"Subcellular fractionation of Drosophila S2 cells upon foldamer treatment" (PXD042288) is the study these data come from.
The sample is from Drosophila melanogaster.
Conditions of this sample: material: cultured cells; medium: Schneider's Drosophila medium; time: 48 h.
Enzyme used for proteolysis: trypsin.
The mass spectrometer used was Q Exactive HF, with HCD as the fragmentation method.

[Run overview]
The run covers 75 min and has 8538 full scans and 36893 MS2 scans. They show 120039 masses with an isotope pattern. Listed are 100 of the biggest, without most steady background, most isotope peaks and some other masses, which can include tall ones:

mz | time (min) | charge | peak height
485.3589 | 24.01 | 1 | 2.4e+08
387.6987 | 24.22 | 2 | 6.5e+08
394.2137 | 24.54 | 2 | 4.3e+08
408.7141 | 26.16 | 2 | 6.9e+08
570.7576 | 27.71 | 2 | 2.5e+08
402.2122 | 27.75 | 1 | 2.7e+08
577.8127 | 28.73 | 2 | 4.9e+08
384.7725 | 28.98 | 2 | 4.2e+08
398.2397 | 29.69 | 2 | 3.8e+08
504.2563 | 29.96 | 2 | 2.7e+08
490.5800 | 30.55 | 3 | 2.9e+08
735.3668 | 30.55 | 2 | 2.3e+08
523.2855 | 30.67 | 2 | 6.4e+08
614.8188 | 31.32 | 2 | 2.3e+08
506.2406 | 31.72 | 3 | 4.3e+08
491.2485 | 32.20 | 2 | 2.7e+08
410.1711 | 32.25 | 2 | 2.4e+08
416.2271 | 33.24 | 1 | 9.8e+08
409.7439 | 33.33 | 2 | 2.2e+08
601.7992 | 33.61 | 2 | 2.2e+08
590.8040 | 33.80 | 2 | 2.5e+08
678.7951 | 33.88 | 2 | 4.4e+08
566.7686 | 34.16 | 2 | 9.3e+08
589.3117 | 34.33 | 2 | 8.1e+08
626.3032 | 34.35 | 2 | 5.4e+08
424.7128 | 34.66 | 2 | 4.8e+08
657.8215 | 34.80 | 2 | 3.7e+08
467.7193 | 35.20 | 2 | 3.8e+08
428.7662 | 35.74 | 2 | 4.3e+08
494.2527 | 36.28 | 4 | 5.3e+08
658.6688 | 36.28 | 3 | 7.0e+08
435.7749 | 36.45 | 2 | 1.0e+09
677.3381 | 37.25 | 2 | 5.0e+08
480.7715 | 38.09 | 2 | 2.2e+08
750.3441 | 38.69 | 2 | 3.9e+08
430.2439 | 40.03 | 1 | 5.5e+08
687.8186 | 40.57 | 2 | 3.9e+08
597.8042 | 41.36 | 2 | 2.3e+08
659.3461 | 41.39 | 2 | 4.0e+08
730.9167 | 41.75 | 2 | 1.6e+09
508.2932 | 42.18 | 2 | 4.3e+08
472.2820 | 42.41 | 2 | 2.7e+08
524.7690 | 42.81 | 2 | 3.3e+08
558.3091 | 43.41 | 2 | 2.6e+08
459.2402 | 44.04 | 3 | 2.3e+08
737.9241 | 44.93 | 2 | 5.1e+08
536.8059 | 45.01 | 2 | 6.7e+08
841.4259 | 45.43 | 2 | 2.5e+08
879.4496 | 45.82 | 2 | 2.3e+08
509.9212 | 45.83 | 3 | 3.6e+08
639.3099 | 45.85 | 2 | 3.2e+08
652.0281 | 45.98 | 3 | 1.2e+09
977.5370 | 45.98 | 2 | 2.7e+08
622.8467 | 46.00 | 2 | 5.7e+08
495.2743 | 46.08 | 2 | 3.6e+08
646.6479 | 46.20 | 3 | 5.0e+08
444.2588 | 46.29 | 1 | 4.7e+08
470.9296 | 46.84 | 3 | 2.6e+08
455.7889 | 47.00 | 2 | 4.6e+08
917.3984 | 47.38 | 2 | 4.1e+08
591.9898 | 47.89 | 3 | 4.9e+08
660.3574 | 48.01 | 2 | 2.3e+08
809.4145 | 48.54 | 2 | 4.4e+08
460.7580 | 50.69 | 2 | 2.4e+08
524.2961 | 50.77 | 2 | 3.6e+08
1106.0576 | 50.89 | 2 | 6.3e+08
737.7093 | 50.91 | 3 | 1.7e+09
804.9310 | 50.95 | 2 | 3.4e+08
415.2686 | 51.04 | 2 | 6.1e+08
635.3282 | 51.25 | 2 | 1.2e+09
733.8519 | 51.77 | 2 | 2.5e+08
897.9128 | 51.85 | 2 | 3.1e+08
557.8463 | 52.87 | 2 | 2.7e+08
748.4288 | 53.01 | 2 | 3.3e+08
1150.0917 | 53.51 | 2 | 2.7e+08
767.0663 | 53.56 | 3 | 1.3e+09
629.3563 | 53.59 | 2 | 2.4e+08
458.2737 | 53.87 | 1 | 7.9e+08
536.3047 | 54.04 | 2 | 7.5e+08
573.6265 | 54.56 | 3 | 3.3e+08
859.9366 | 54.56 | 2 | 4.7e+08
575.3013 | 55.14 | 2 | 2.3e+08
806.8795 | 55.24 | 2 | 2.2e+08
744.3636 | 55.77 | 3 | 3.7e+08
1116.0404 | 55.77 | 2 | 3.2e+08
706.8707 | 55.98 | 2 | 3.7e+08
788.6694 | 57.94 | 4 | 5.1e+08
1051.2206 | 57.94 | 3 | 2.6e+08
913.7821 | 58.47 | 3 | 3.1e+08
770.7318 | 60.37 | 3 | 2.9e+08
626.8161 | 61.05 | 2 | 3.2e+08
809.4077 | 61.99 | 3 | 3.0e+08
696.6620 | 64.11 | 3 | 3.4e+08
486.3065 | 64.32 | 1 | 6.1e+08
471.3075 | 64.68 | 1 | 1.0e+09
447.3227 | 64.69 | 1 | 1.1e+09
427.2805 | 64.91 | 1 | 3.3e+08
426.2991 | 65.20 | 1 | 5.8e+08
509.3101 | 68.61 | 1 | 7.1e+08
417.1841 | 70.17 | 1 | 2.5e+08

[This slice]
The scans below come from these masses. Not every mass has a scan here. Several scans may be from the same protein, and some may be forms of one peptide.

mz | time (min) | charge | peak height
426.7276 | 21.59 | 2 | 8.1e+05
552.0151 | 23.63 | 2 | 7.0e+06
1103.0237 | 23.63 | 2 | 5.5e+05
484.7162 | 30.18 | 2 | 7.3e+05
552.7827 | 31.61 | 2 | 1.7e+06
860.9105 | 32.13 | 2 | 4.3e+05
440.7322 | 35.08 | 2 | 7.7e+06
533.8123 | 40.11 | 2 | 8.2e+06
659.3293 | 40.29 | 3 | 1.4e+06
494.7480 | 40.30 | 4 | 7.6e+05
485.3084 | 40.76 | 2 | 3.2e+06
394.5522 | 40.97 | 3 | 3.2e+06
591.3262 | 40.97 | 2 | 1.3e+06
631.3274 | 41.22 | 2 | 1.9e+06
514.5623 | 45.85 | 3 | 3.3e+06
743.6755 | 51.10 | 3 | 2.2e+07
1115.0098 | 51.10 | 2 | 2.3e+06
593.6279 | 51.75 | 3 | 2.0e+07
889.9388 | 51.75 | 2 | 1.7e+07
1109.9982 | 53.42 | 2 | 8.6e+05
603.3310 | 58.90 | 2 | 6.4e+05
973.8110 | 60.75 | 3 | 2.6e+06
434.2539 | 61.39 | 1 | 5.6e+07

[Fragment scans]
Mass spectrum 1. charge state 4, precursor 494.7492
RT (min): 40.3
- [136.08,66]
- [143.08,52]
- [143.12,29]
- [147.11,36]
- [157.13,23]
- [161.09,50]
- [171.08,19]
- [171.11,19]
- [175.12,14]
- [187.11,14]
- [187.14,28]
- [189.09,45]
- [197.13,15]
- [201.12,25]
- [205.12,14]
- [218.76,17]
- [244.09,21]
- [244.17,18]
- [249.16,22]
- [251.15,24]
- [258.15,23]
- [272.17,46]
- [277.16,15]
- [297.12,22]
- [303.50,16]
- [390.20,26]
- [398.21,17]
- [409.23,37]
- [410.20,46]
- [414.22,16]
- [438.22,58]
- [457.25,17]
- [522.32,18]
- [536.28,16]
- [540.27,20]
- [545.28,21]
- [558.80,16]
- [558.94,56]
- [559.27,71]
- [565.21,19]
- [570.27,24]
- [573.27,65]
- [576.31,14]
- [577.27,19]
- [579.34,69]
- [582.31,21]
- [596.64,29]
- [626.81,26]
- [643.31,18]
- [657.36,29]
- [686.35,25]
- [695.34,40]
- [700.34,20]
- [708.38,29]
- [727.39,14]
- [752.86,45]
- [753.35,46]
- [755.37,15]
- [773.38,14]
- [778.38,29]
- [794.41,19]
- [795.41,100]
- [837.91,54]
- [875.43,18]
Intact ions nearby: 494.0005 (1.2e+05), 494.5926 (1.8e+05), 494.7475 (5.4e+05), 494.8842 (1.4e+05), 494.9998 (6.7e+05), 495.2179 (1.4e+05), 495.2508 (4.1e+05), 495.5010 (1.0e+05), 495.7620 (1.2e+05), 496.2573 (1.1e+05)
Top hit: STLGLDHIDREYSVNEK
Reliability: 99%
Peak annotations: y1+ (147.11); y3+ (390.20); y9++ (570.27); y10++ (626.81); y11++ (695.34); y12++ (752.86); y14++ (837.91); y14+++ (558.94); y15+++ (596.64); b2+ (189.09); y2-H2O+ (258.15); y5-NH3+ (559.27); b2-H2O+ (171.08); a2+ (161.09); Y immonium (136.08); y12++ M+1 (753.35)

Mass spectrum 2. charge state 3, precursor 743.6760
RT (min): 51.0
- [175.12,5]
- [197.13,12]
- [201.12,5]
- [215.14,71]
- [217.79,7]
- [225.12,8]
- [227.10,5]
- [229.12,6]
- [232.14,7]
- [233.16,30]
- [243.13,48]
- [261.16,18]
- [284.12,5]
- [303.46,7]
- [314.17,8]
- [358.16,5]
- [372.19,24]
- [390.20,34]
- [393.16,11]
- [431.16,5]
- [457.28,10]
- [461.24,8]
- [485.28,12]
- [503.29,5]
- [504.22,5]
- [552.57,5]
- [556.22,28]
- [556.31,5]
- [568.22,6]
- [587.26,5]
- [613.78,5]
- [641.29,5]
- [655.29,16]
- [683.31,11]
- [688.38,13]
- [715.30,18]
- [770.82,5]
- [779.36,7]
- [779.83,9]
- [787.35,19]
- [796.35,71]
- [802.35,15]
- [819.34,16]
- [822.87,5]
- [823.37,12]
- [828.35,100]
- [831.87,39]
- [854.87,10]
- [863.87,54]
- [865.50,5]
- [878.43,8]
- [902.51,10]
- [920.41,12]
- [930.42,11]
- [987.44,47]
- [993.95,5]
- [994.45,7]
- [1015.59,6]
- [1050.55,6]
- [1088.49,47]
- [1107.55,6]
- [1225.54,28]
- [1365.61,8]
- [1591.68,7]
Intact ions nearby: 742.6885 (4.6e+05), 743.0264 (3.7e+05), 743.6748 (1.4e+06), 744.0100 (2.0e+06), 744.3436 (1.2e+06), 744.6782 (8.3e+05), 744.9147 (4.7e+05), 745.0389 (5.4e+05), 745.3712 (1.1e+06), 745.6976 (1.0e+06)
Top hit: ELFIAPEGM[+15.9949]HTGQFVYC[+58.0055]GR
Reliability: 90%
Peak annotations: y1+ (175.12); y2+ (232.14); y3+ (393.16); y4+ (556.22); y5+ (655.29); y6+ (802.35); y7+ (930.42); y8+ (987.44); y9+ (1088.49); y10+ (1225.54); y12++ (715.30); y13++ (779.83); y14++ (828.35); y15++ (863.87); y16++ (920.41); y17++ (993.95); b2+ (243.13); b3+ (390.20); b4+ (503.29); y12-CH4SO++ (683.31); y13-H2O++ (770.82); y14-CH4SO++ (796.35); y14-H2O++ (819.34); y15-CH4SO++ (831.87); y15-H2O++ (854.87); b2-H2O+ (225.12); b3-H2O+ (372.19); b4-H2O+ (485.28); b5-H2O+ (556.31); b14-NH3++ (779.36); a2+ (215.14); PE internal (227.10); LF-CO internal (233.16); LF internal (261.16); PEG internal (284.12); PEGM[+15.9949] internal (431.16); PEGM[+15.9949]H internal (568.22); y17++ M+1 (994.45)

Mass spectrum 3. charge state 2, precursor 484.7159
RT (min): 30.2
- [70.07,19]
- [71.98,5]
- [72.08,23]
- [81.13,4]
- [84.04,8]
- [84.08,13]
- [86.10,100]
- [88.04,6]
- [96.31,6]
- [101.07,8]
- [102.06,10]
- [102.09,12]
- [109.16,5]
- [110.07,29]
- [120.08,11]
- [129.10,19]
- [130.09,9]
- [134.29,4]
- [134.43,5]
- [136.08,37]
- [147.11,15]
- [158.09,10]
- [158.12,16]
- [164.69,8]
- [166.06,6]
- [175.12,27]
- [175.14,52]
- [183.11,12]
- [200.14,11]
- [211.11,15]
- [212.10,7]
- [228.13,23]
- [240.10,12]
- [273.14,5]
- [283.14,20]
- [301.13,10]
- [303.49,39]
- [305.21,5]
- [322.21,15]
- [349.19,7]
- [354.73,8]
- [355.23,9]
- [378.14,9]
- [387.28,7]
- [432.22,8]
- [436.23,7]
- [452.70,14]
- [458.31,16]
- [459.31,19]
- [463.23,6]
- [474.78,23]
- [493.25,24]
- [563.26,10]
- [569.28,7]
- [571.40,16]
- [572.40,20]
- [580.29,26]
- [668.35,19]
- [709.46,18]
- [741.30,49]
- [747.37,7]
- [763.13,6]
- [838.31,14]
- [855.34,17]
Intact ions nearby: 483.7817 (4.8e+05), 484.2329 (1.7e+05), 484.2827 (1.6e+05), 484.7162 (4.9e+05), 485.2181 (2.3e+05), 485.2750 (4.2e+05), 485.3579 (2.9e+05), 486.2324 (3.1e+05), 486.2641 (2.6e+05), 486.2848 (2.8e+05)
Top hit: LNC[+58.0055]SGNFR
Reliability: 90%
Peak annotations: y1+ (175.12); y3+ (436.23); y4+ (493.25); y5+ (580.29); y6+ (741.30); y7+ (855.34); b2+ (228.13); y1-NH3+ (158.09); y5-NH3+ (563.26); y7-NH3+ (838.31); b2-NH3+ (211.11); a2+ (200.14); L/I immonium (86.10); F immonium (120.08)

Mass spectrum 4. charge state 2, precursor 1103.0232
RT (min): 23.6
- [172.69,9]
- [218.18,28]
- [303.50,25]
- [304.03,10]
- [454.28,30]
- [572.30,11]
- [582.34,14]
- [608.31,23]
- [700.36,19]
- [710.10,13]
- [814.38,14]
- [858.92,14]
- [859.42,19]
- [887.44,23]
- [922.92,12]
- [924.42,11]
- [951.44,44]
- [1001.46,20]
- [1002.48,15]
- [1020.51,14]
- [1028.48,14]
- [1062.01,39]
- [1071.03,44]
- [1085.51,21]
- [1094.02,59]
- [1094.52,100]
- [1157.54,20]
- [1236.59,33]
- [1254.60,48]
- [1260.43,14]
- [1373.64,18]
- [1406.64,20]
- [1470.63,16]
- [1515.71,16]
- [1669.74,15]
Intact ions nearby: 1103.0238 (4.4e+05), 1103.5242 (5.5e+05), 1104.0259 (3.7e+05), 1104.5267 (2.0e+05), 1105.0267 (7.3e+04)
Top hit: GVAM(+15.99)NPVEHPHGGGNH(+15.99)QHIGK
Reliability: 35%
Peak annotations: y4+ (454.28); y5+ (582.34); y10+ (1020.51); y11+ (1157.54); y12+ (1254.60); y16++ (858.92); b8+ (814.38); b9+ (951.44); b15+ (1470.63); b19++ (1001.46); b9-CH4SO+ (887.44); prec-CH4SO++ (1071.03); prec-H2O++ (1094.02); prec-NH3++ (1094.52); y16++ M+1 (859.42)

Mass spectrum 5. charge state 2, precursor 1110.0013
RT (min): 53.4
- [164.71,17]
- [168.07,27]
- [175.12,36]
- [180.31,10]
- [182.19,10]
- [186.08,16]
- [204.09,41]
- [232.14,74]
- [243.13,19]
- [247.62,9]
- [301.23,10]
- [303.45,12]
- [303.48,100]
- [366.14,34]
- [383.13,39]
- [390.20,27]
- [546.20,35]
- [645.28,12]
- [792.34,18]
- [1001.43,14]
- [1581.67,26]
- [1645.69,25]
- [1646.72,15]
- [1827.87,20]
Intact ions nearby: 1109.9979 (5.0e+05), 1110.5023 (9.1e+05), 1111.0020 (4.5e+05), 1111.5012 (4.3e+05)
Top hit: ELFIAPEGM[+15.9949]HTGQFVYC[+47.9847]GR
Reliability: 40%
Peak annotations: y1+ (175.12); y2+ (232.14); y3+ (383.13); y4+ (546.20); y6+ (792.34); y14+ (1645.69); b2+ (243.13); b3+ (390.20); y14-CH4SO+ (1581.67)

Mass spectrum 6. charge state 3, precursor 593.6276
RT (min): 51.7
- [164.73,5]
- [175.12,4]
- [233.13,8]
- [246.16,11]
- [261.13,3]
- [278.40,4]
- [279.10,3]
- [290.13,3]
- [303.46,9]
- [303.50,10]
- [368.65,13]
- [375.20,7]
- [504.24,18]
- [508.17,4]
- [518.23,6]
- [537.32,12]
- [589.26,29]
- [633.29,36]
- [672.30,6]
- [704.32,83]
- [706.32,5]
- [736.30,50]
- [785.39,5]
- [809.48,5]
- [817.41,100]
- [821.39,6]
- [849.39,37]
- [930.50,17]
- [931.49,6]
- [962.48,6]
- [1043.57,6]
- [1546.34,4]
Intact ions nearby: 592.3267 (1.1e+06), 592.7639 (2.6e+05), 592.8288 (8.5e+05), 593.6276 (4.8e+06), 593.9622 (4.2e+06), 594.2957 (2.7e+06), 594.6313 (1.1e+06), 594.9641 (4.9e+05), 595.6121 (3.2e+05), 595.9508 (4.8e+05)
Top hit: M(+15.99)LEQAM(+15.99)ILLAEEEAR
Reliability: 99%
Peak annotations: y1+ (175.12); y2+ (246.16); y3+ (375.20); y4+ (504.24); y5+ (633.29); y6+ (704.32); y7+ (817.41); y8+ (930.50); y9+ (1043.57); b2+ (261.13); b4+ (518.23); b5+ (589.26); b6+ (736.30); b7+ (849.39); b8+ (962.48); b6-CH4SO+ (672.30); b7-CH4SO+ (785.39); a2+ (233.13); a7+ (821.39)

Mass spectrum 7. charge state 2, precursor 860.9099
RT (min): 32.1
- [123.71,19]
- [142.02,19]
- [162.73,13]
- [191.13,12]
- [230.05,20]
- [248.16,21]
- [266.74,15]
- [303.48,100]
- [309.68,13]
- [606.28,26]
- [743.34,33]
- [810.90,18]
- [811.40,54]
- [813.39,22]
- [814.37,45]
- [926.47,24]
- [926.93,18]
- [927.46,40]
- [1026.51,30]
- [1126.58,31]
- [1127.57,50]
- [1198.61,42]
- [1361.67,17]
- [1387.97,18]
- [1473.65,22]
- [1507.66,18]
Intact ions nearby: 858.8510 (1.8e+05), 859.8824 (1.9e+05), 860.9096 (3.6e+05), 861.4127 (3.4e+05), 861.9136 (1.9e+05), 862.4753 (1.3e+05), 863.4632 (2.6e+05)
Top hit: TSGNYATVIAHNQ(+0.98)DTK
Reliability: 55%
Also possible: TSGNYATVIAHN(+0.98)QDTK, probability 40%
The peaks do not settle the modification site.
Peak annotations (first sequence): y2+ (248.16); y5+ (606.28); y6+ (743.34); y7+ (814.37); y8+ (927.46); y10+ (1127.57); y11+ (1198.61); y12+ (1361.67)

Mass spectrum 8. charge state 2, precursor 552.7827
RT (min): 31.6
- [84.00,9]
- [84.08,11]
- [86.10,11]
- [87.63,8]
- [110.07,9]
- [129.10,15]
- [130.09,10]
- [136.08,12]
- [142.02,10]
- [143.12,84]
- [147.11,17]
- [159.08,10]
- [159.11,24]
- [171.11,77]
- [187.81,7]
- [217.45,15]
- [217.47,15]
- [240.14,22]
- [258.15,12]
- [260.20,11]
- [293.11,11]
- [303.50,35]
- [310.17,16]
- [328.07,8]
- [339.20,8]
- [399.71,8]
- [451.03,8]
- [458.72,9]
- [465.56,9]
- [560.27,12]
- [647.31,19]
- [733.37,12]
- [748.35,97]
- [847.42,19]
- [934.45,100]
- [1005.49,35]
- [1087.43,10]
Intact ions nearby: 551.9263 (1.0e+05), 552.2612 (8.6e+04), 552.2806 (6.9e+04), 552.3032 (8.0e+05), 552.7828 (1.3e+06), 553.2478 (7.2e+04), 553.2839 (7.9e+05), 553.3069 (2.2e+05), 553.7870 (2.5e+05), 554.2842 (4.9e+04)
Top hit: VASVTSSYYK
Reliability: 99%
Peak annotations: y1+ (147.11); y2+ (310.17); y4+ (560.27); y5+ (647.31); y6+ (748.35); y7+ (847.42); y8+ (934.45); y9+ (1005.49); b2+ (171.11); b3+ (258.15); y1-H2O+ (129.10); y1-NH3+ (130.09); y8-H2O++ (458.72); b3-H2O+ (240.14); b4-H2O+ (339.20); a2+ (143.12); AS internal (159.08); K-NH3 immonium (84.08); Y immonium (136.08)

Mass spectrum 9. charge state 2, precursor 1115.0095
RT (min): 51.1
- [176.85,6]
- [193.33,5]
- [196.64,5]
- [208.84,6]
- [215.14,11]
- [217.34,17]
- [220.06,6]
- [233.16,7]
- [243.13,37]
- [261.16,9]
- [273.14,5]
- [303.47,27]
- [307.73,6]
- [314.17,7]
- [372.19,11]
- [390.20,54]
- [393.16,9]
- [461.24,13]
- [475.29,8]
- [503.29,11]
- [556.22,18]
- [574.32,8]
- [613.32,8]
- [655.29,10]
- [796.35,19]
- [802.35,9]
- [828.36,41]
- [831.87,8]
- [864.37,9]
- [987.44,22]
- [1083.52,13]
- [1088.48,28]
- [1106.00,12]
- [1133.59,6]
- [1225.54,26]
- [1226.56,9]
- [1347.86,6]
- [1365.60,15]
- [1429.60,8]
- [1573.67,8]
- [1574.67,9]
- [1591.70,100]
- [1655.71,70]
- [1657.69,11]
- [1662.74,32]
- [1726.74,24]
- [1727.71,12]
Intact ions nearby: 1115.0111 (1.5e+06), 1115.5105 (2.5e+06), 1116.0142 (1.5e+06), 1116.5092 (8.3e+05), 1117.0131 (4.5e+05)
The same neutral mass as scan 2, in a different charge state and at about the same time. Recurring here: that scan's y3+, y4+, y5+, y6+, y8+, y9+, y10+ and y14++.
Top hit: ELFIAPEGM[+15.9949]HTGQFVYC[+58.0055]GR
Reliability: 90%
Peak annotations: y3+ (393.16); y4+ (556.22); y5+ (655.29); y6+ (802.35); y8+ (987.44); y9+ (1088.48); y10+ (1225.54); y12+ (1429.60); y14+ (1655.71); y14++ (828.36); y15+ (1726.74); b2+ (243.13); b3+ (390.20); b4+ (503.29); b5+ (574.32); y12-CH4SO+ (1365.60); y14-CH4SO+ (1591.70); y14-CH4SO++ (796.35); y15-CH4SO+ (1662.74); b3-H2O+ (372.19); a2+ (215.14); a4+ (475.29); prec-H2O++ (1106.00); LF-CO internal (233.16); LF internal (261.16)

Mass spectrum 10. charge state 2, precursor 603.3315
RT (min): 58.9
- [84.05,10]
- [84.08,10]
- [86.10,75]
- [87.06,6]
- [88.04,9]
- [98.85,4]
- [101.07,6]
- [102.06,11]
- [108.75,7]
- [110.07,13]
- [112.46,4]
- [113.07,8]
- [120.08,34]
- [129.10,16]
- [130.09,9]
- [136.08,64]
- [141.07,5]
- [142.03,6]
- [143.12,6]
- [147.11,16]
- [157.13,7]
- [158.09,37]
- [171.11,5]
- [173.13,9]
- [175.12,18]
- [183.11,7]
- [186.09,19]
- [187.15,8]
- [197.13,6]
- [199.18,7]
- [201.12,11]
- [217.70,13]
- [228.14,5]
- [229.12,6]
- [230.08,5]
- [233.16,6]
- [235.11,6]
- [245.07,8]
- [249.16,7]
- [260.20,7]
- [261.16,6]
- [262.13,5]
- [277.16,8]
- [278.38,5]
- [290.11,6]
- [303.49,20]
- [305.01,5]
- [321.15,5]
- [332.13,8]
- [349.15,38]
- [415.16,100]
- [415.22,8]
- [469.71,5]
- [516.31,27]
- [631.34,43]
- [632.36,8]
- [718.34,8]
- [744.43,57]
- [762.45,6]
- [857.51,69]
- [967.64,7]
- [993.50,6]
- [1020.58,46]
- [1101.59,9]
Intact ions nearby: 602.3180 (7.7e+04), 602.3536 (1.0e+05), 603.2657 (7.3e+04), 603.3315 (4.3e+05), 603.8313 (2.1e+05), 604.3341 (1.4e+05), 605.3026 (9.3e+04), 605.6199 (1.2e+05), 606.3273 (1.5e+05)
Top hit: NAYLIDLIDR
Reliability: 99%
Peak annotations: y1+ (175.12); y4+ (516.31); y5+ (631.34); y6+ (744.43); y7+ (857.51); y8+ (1020.58); b2+ (186.09); b3+ (349.15); b3-NH3+ (332.13); a1+ (87.06); a2+ (158.09); a3+ (321.15); ID-CO internal (201.12); ID internal (229.12); AY internal (235.11); YL-CO internal (249.16); YL internal (277.16); L/I immonium (86.10); D immonium (88.04); Y immonium (136.08)

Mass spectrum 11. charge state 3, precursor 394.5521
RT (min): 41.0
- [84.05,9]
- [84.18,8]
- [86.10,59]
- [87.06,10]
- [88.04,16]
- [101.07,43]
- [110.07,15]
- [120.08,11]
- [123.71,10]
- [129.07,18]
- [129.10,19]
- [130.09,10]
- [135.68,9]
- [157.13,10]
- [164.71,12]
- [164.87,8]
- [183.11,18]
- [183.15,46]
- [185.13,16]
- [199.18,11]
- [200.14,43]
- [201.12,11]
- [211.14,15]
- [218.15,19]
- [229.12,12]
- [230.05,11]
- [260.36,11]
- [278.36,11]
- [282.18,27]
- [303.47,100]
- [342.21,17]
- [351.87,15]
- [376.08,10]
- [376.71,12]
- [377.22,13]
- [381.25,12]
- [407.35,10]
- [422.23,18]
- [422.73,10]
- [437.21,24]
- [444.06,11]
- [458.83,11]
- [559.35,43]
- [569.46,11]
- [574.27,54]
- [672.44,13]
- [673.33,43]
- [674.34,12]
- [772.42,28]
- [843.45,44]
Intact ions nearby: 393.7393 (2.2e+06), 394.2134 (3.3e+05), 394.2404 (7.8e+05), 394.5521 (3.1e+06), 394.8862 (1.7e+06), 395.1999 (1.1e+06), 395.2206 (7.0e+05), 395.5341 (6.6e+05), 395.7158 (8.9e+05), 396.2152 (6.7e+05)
Top hit: GAPLAVVHFRD
Reliability: 99%
Peak annotations: y3+ (437.21); y4+ (574.27); y5+ (673.33); y6+ (772.42); y7+ (843.45); y7++ (422.23); b2+ (129.07); a2+ (101.07); APL internal (282.18); PLAV internal (381.25); L/I immonium (86.10); D immonium (88.04); H immonium (110.07); F immonium (120.08)

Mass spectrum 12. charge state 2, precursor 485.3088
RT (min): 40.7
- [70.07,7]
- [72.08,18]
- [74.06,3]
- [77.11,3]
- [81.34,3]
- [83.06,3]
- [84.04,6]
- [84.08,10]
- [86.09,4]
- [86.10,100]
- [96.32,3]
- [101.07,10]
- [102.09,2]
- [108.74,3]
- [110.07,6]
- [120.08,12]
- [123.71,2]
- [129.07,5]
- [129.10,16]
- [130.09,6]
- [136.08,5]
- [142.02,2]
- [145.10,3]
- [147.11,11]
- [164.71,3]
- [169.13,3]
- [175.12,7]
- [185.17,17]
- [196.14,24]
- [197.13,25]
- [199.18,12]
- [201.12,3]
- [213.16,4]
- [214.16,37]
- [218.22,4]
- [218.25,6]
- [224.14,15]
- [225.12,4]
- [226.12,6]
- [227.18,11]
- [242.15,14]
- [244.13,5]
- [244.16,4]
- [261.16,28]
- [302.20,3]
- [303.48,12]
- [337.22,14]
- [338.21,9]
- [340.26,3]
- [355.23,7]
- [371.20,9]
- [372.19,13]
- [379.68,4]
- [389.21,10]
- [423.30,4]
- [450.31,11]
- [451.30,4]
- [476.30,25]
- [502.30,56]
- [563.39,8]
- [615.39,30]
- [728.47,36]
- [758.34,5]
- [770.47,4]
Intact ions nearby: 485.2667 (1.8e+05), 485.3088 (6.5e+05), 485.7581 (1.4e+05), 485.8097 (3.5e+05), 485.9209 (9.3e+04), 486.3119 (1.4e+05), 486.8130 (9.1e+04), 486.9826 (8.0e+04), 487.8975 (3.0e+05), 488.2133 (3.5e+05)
Top hit: QILILQNK
Reliability: 99%
Peak annotations: y1+ (147.11); y2+ (261.16); y3+ (389.21); y4+ (502.30); y5+ (615.39); y6+ (728.47); b2+ (242.15); b3+ (355.23); y1-H2O+ (129.10); y1-NH3+ (130.09); y2-NH3+ (244.13); y3-H2O+ (371.20); y3-NH3+ (372.19); b2-H2O+ (224.14); b2-NH3+ (225.12); b3-H2O+ (337.22); b3-NH3+ (338.21); b4-H2O+ (450.31); b5-H2O+ (563.39); a1+ (101.07); a2+ (214.16); prec-H2O++ (476.30); IL-CO internal (199.18); IL internal (227.18); ILI internal (340.26); Q-NH3 immonium (84.04); K-NH3 immonium (84.08); L/I immonium (86.10)

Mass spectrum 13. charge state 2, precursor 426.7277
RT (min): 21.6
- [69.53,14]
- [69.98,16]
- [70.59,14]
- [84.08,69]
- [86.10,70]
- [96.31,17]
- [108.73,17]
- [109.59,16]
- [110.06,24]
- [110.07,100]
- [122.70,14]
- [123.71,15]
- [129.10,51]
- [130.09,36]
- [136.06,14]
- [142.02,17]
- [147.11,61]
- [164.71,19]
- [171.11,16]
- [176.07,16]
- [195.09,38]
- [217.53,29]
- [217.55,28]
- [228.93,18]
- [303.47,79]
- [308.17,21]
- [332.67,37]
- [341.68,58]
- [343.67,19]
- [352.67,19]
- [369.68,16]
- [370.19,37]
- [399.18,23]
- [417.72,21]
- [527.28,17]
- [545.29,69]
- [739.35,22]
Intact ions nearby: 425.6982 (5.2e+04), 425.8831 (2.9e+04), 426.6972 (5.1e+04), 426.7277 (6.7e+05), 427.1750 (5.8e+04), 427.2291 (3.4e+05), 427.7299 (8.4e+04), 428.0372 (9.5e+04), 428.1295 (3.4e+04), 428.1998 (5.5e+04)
Top hit: LGHGFGHK
Reliability: 90%
Peak annotations: y1+ (147.11); y5+ (545.29); y6++ (341.68); y7+ (739.35); y7++ (370.19); b2+ (171.11); b3+ (308.17); y1-H2O+ (129.10); y1-NH3+ (130.09); prec-H2O++ (417.72); GH internal (195.09); GHGF internal (399.18); K-NH3 immonium (84.08); L/I immonium (86.10); H immonium (110.07)

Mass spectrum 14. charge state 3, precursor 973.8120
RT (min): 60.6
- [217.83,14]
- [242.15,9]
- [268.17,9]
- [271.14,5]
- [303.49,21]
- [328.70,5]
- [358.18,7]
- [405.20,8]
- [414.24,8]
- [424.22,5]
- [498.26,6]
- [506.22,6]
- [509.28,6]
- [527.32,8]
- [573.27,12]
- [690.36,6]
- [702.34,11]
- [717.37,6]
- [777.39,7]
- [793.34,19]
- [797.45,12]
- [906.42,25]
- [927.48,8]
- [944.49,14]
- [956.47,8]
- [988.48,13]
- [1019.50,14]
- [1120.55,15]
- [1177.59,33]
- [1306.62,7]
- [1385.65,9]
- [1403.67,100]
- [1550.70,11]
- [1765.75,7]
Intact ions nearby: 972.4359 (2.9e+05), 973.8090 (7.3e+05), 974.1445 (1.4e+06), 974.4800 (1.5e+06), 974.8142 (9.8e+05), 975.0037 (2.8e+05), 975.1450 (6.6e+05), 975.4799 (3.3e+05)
Top hit: ATLQIGNVM[+15.9949]PLSQM[+15.9949]PEGTIIC[+58.0055]NLEEK
Reliability: 90%
Peak annotations: y3+ (405.20); y6+ (793.34); y7+ (906.42); y8+ (1019.50); y9+ (1120.55); y10+ (1177.59); y11+ (1306.62); y12+ (1403.67); y12++ (702.34); y13+ (1550.70); y17++ (988.48); b4+ (414.24); b5+ (527.32); b8+ (797.45); b9+ (944.49); y12-H2O+ (1385.65); y17-CH4SO++ (956.47); b3-H2O+ (268.17); b9-NH3+ (927.48); LQ internal (242.15); GNV internal (271.14); M[+15.9949]PL internal (358.18); PLSQM[+15.9949] internal (573.27)

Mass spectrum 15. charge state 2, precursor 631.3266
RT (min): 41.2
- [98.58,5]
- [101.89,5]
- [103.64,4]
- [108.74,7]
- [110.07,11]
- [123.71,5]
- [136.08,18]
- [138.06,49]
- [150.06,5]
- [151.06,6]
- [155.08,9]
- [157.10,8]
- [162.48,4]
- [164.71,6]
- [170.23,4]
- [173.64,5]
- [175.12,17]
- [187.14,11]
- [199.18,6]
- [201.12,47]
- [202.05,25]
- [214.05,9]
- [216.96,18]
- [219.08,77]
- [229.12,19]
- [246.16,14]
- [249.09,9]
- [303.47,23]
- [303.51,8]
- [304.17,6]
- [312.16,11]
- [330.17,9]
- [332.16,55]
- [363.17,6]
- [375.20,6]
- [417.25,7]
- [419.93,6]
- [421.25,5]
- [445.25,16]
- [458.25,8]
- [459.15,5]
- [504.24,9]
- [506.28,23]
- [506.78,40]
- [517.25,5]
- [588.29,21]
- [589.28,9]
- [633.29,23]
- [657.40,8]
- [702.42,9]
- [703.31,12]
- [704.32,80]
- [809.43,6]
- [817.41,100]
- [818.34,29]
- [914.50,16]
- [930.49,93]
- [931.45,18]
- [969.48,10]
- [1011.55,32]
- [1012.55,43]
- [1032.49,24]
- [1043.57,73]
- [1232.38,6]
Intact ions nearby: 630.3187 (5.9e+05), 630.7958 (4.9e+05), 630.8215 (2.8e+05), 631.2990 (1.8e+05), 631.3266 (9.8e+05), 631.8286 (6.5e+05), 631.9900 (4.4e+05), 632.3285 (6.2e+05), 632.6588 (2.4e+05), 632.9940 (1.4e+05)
Relative to scan 6, this peptide measures about 517.22 Da lighter. The peaks in common include that scan's y2+, y3+, y4+, y5+, y6+, y7+, y8+ and y9+. Shifted by that mass: that scan's b6+ to 219.08 (b2+ here), b7+ to 332.16 (b3+ here), b8+ to 445.25 (b4+ here).
Top hit: AM(+15.99)ILLAEEEAR
Reliability: 99%
Peak annotations: y1+ (175.12); y2+ (246.16); y3+ (375.20); y4+ (504.24); y5+ (633.29); y6+ (704.32); y7+ (817.41); y8+ (930.49); y9+ (1043.57); b2+ (219.08); b3+ (332.16); b4+ (445.25); b2-CH4SO+ (155.08); a3+ (304.17)

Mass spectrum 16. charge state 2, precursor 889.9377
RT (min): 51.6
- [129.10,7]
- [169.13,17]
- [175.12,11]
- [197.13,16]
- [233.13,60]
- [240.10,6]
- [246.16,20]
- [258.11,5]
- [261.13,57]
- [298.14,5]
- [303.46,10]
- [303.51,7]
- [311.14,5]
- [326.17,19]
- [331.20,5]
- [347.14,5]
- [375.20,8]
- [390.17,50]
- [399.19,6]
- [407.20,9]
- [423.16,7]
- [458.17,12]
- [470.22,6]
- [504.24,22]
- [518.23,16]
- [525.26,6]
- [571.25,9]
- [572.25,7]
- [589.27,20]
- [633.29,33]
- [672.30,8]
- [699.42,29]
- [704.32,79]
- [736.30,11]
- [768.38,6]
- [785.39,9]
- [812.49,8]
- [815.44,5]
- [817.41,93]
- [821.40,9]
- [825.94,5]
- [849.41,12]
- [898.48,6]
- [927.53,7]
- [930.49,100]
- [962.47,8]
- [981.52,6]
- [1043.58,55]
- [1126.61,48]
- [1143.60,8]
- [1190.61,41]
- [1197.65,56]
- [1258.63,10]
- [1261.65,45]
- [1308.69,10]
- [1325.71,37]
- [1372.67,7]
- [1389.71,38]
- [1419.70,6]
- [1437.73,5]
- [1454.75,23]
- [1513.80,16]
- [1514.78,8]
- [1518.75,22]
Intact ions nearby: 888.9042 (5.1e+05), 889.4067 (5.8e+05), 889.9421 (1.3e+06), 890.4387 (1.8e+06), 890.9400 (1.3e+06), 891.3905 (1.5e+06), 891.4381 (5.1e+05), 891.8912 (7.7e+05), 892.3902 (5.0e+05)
Same neutral mass as scan 6, in a different charge state and at about the same time. Recurring here: scan 6's y2+, y3+, y4+, y5+, y6+, y7+, y8+ and y9+.
Top hit: M(+15.99)LEQAM(+15.99)ILLAEEEAR
Reliability: 99%
Peak annotations: y1+ (175.12); y2+ (246.16); y3+ (375.20); y4+ (504.24); y5+ (633.29); y6+ (704.32); y7+ (817.41); y8+ (930.49); y9+ (1043.58); y10+ (1190.61); y11+ (1261.65); y12+ (1389.71); y13+ (1518.75); b2+ (261.13); b3+ (390.17); b4+ (518.23); b5+ (589.27); b6+ (736.30); b8+ (962.47); y10-CH4SO+ (1126.61); y11-CH4SO+ (1197.65); y12-CH4SO+ (1325.71); y13-CH4SO+ (1454.75); b2-CH4SO+ (197.13); b3-CH4SO+ (326.17); b5-CH4SO+ (525.26); b5-H2O+ (571.25); b6-CH4SO+ (672.30); b7-CH4SO+ (785.39); b8-CH4SO+ (898.48); a2+ (233.13); EQ-H2O internal (240.10); EQ internal (258.11); QAM(+15.99) internal (347.14)

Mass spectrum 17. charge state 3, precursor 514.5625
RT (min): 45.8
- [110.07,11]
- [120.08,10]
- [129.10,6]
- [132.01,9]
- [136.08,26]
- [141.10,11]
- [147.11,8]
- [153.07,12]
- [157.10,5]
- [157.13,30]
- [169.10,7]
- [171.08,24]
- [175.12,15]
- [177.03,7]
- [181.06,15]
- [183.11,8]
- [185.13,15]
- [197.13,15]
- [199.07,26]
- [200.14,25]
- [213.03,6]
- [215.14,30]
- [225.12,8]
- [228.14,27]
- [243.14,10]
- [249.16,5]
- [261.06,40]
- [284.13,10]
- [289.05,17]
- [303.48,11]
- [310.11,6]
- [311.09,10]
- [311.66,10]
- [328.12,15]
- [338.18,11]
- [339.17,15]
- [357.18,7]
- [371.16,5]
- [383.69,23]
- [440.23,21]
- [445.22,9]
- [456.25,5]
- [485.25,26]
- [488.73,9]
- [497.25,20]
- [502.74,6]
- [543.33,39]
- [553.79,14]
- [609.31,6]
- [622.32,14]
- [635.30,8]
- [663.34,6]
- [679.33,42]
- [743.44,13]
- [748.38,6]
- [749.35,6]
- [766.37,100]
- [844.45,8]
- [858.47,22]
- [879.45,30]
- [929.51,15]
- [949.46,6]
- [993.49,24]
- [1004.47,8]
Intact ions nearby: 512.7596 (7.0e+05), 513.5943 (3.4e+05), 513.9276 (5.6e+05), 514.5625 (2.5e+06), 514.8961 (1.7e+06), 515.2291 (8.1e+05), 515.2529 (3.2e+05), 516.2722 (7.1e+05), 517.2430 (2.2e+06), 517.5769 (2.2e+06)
Top hit: unknown

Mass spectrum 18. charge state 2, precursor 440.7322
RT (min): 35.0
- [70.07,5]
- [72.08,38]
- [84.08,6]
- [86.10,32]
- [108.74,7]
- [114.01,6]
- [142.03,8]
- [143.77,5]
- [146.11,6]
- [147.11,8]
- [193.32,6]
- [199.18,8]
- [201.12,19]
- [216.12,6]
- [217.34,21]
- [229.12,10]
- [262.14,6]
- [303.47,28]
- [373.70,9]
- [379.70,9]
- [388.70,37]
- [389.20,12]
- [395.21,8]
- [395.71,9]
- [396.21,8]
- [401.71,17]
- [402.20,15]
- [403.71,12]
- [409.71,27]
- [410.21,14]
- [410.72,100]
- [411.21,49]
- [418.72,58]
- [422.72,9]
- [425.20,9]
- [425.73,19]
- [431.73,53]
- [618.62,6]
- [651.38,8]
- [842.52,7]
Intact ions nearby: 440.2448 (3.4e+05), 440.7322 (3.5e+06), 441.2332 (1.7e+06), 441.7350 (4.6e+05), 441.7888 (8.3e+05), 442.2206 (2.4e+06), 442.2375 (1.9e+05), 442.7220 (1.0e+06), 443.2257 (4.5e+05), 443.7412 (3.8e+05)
Top hit: no confident match

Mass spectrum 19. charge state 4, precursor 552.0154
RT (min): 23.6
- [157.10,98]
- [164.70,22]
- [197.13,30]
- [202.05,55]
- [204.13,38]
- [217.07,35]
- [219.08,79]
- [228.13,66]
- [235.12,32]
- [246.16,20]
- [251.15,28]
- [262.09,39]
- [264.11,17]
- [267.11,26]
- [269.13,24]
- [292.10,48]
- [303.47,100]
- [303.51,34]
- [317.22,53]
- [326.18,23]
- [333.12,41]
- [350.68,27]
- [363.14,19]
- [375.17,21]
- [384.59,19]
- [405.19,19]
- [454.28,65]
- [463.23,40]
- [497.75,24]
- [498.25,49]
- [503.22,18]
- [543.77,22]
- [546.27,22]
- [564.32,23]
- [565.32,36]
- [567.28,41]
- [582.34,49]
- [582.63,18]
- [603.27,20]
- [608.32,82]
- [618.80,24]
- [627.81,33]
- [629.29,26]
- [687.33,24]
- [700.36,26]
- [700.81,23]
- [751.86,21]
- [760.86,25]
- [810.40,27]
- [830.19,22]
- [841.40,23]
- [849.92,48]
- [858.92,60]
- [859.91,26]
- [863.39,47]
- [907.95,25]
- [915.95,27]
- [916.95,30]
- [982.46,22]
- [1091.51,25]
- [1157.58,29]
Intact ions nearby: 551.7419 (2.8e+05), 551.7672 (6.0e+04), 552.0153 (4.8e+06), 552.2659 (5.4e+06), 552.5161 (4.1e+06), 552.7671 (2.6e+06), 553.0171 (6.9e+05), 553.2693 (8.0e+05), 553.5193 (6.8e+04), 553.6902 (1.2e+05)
Top hit: GVAM(+15.99)NPVEHPH(+15.99)GGGNHQHIGK
Reliability: 25%
Also possible: GVAM(+15.99)NPVEHPHGGGNH(+15.99)QHIGK, probability 25%; GVAM(+15.99)NPVEHP(+15.99)HGGGNHQHIGK, probability 20%
The peaks do not settle the modification site.
Peak annotations (first sequence): y2+ (204.13); y3+ (317.22); y4+ (454.28); y5+ (582.34); y12++ (627.81); y14++ (760.86); y15++ (810.40); y16++ (858.92); y17++ (915.95); b2+ (157.10); b3+ (228.13); b4+ (375.17); y5-NH3+ (565.32); y14-H2O++ (751.86); y16-H2O++ (849.92); AM(+15.99)N internal (333.12); PVEH internal (463.23)

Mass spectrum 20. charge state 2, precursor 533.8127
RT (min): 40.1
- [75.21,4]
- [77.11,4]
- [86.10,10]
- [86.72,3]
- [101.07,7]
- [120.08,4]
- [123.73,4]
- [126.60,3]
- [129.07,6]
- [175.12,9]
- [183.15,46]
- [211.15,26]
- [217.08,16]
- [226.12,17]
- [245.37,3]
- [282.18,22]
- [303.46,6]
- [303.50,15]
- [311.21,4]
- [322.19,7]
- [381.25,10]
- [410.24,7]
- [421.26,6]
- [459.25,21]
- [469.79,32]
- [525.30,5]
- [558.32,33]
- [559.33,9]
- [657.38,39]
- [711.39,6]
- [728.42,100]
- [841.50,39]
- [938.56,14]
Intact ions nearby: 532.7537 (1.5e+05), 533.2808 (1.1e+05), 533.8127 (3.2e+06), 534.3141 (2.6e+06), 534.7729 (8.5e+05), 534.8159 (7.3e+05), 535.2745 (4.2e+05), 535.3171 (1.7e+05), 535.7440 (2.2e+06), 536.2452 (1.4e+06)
Against scan 11, this peptide measures about 115.02 Da lighter. Shared peaks include that scan's b2+. Moved by the same mass: scan 11's y3+ to 322.19 (y2+ here), y4+ to 459.25 (y3+ here), y5+ to 558.32 (y4+ here), y6+ to 657.38 (y5+ here), y7+ to 728.42 (y6+ here).
Top hit: GAPLAVVHFR
Reliability: 99%
Peak annotations: y1+ (175.12); y2+ (322.19); y3+ (459.25); y4+ (558.32); y5+ (657.38); y6+ (728.42); y7+ (841.50); y7++ (421.26); y8+ (938.56); y8++ (469.79); b2+ (129.07); b3+ (226.12); b5+ (410.24); y6-NH3+ (711.39); a2+ (101.07); prec-NH3++ (525.30); PL-CO internal (183.15); PL internal (211.15); APL internal (282.18); PLAV internal (381.25); L/I immonium (86.10); F immonium (120.08)

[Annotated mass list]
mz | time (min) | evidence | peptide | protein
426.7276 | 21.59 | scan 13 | LGHGFGHK | IP13321p (Q9W4C1)
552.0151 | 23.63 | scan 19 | GVAM(+15.99)NPVEHPH(+15.99)GGGNHQHIGK (only a guess) | RpL8, if the peptide is right
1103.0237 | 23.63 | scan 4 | GVAM(+15.99)NPVEHPHGGGNH(+15.99)QHIGK (only a guess) | RpL8, if the peptide is right
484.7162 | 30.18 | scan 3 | LNC[+58.0055]SGNFR | eIF2gamma
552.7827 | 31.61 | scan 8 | VASVTSSYYK | RabX6
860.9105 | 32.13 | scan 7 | TSGNYATVIAHNQ(+0.98)DTK (site uncertain) | RpL8
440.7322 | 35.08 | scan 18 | unknown | -
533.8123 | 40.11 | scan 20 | GAPLAVVHFR | RpL8
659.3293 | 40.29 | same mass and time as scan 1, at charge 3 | STLGLDHIDREYSVNEK | RabX6
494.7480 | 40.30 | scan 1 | STLGLDHIDREYSVNEK | RabX6
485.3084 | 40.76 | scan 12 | QILILQNK | eIF2gamma
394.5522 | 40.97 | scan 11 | GAPLAVVHFRD | RpL8
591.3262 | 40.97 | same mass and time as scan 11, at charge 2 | GAPLAVVHFRD | RpL8
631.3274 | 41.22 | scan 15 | AM(+15.99)ILLAEEEAR | IP13321p (Q9W4C1)
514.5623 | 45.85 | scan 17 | unknown | -
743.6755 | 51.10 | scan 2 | ELFIAPEGM[+15.9949]HTGQFVYC[+58.0055]GR | RpL8
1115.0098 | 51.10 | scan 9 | ELFIAPEGM[+15.9949]HTGQFVYC[+58.0055]GR | RpL8
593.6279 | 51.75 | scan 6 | M(+15.99)LEQAM(+15.99)ILLAEEEAR | IP13321p (Q9W4C1)
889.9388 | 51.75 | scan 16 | M(+15.99)LEQAM(+15.99)ILLAEEEAR | IP13321p (Q9W4C1)
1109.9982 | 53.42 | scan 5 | ELFIAPEGM[+15.9949]HTGQFVYC[+47.9847]GR (only a guess) | RpL8, if the peptide is right
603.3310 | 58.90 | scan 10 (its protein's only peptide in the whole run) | NAYLIDLIDR | GckIII (rests on one peptide)
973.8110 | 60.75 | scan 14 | ATLQIGNVM[+15.9949]PLSQM[+15.9949]PEGTIIC[+58.0055]NLEEK | RpL8
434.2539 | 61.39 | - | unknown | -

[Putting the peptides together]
- Scans 1 and 8: 2 peptides of RabX6, isoform B (RabX6, M9PE35). These scans cover residues 41-57 and 72-81 of its 222 residues.
- Scans 2, 7, 9, 11, 14 and 20: 5 peptides of Large ribosomal subunit protein uL2 (RpL8, Q9V3G1). These scans cover residues 55-65, 74-92, 94-119 and 129-144 of its 256 residues. Scans 4, 5 and 19 may belong here too.
- Scans 3 and 12: 2 peptides of Eukaryotic translation initiation factor 2 subunit 3 (eIF2gamma, Q24208). These scans cover residues 117-124 and 183-190 of its 475 residues.
- Scans 6, 13, 15 and 16: 3 peptides of IP13321p (Dmel\CG15784, Q9W4C1). These scans cover residues 66-80 and 186-193 of its 554 residues.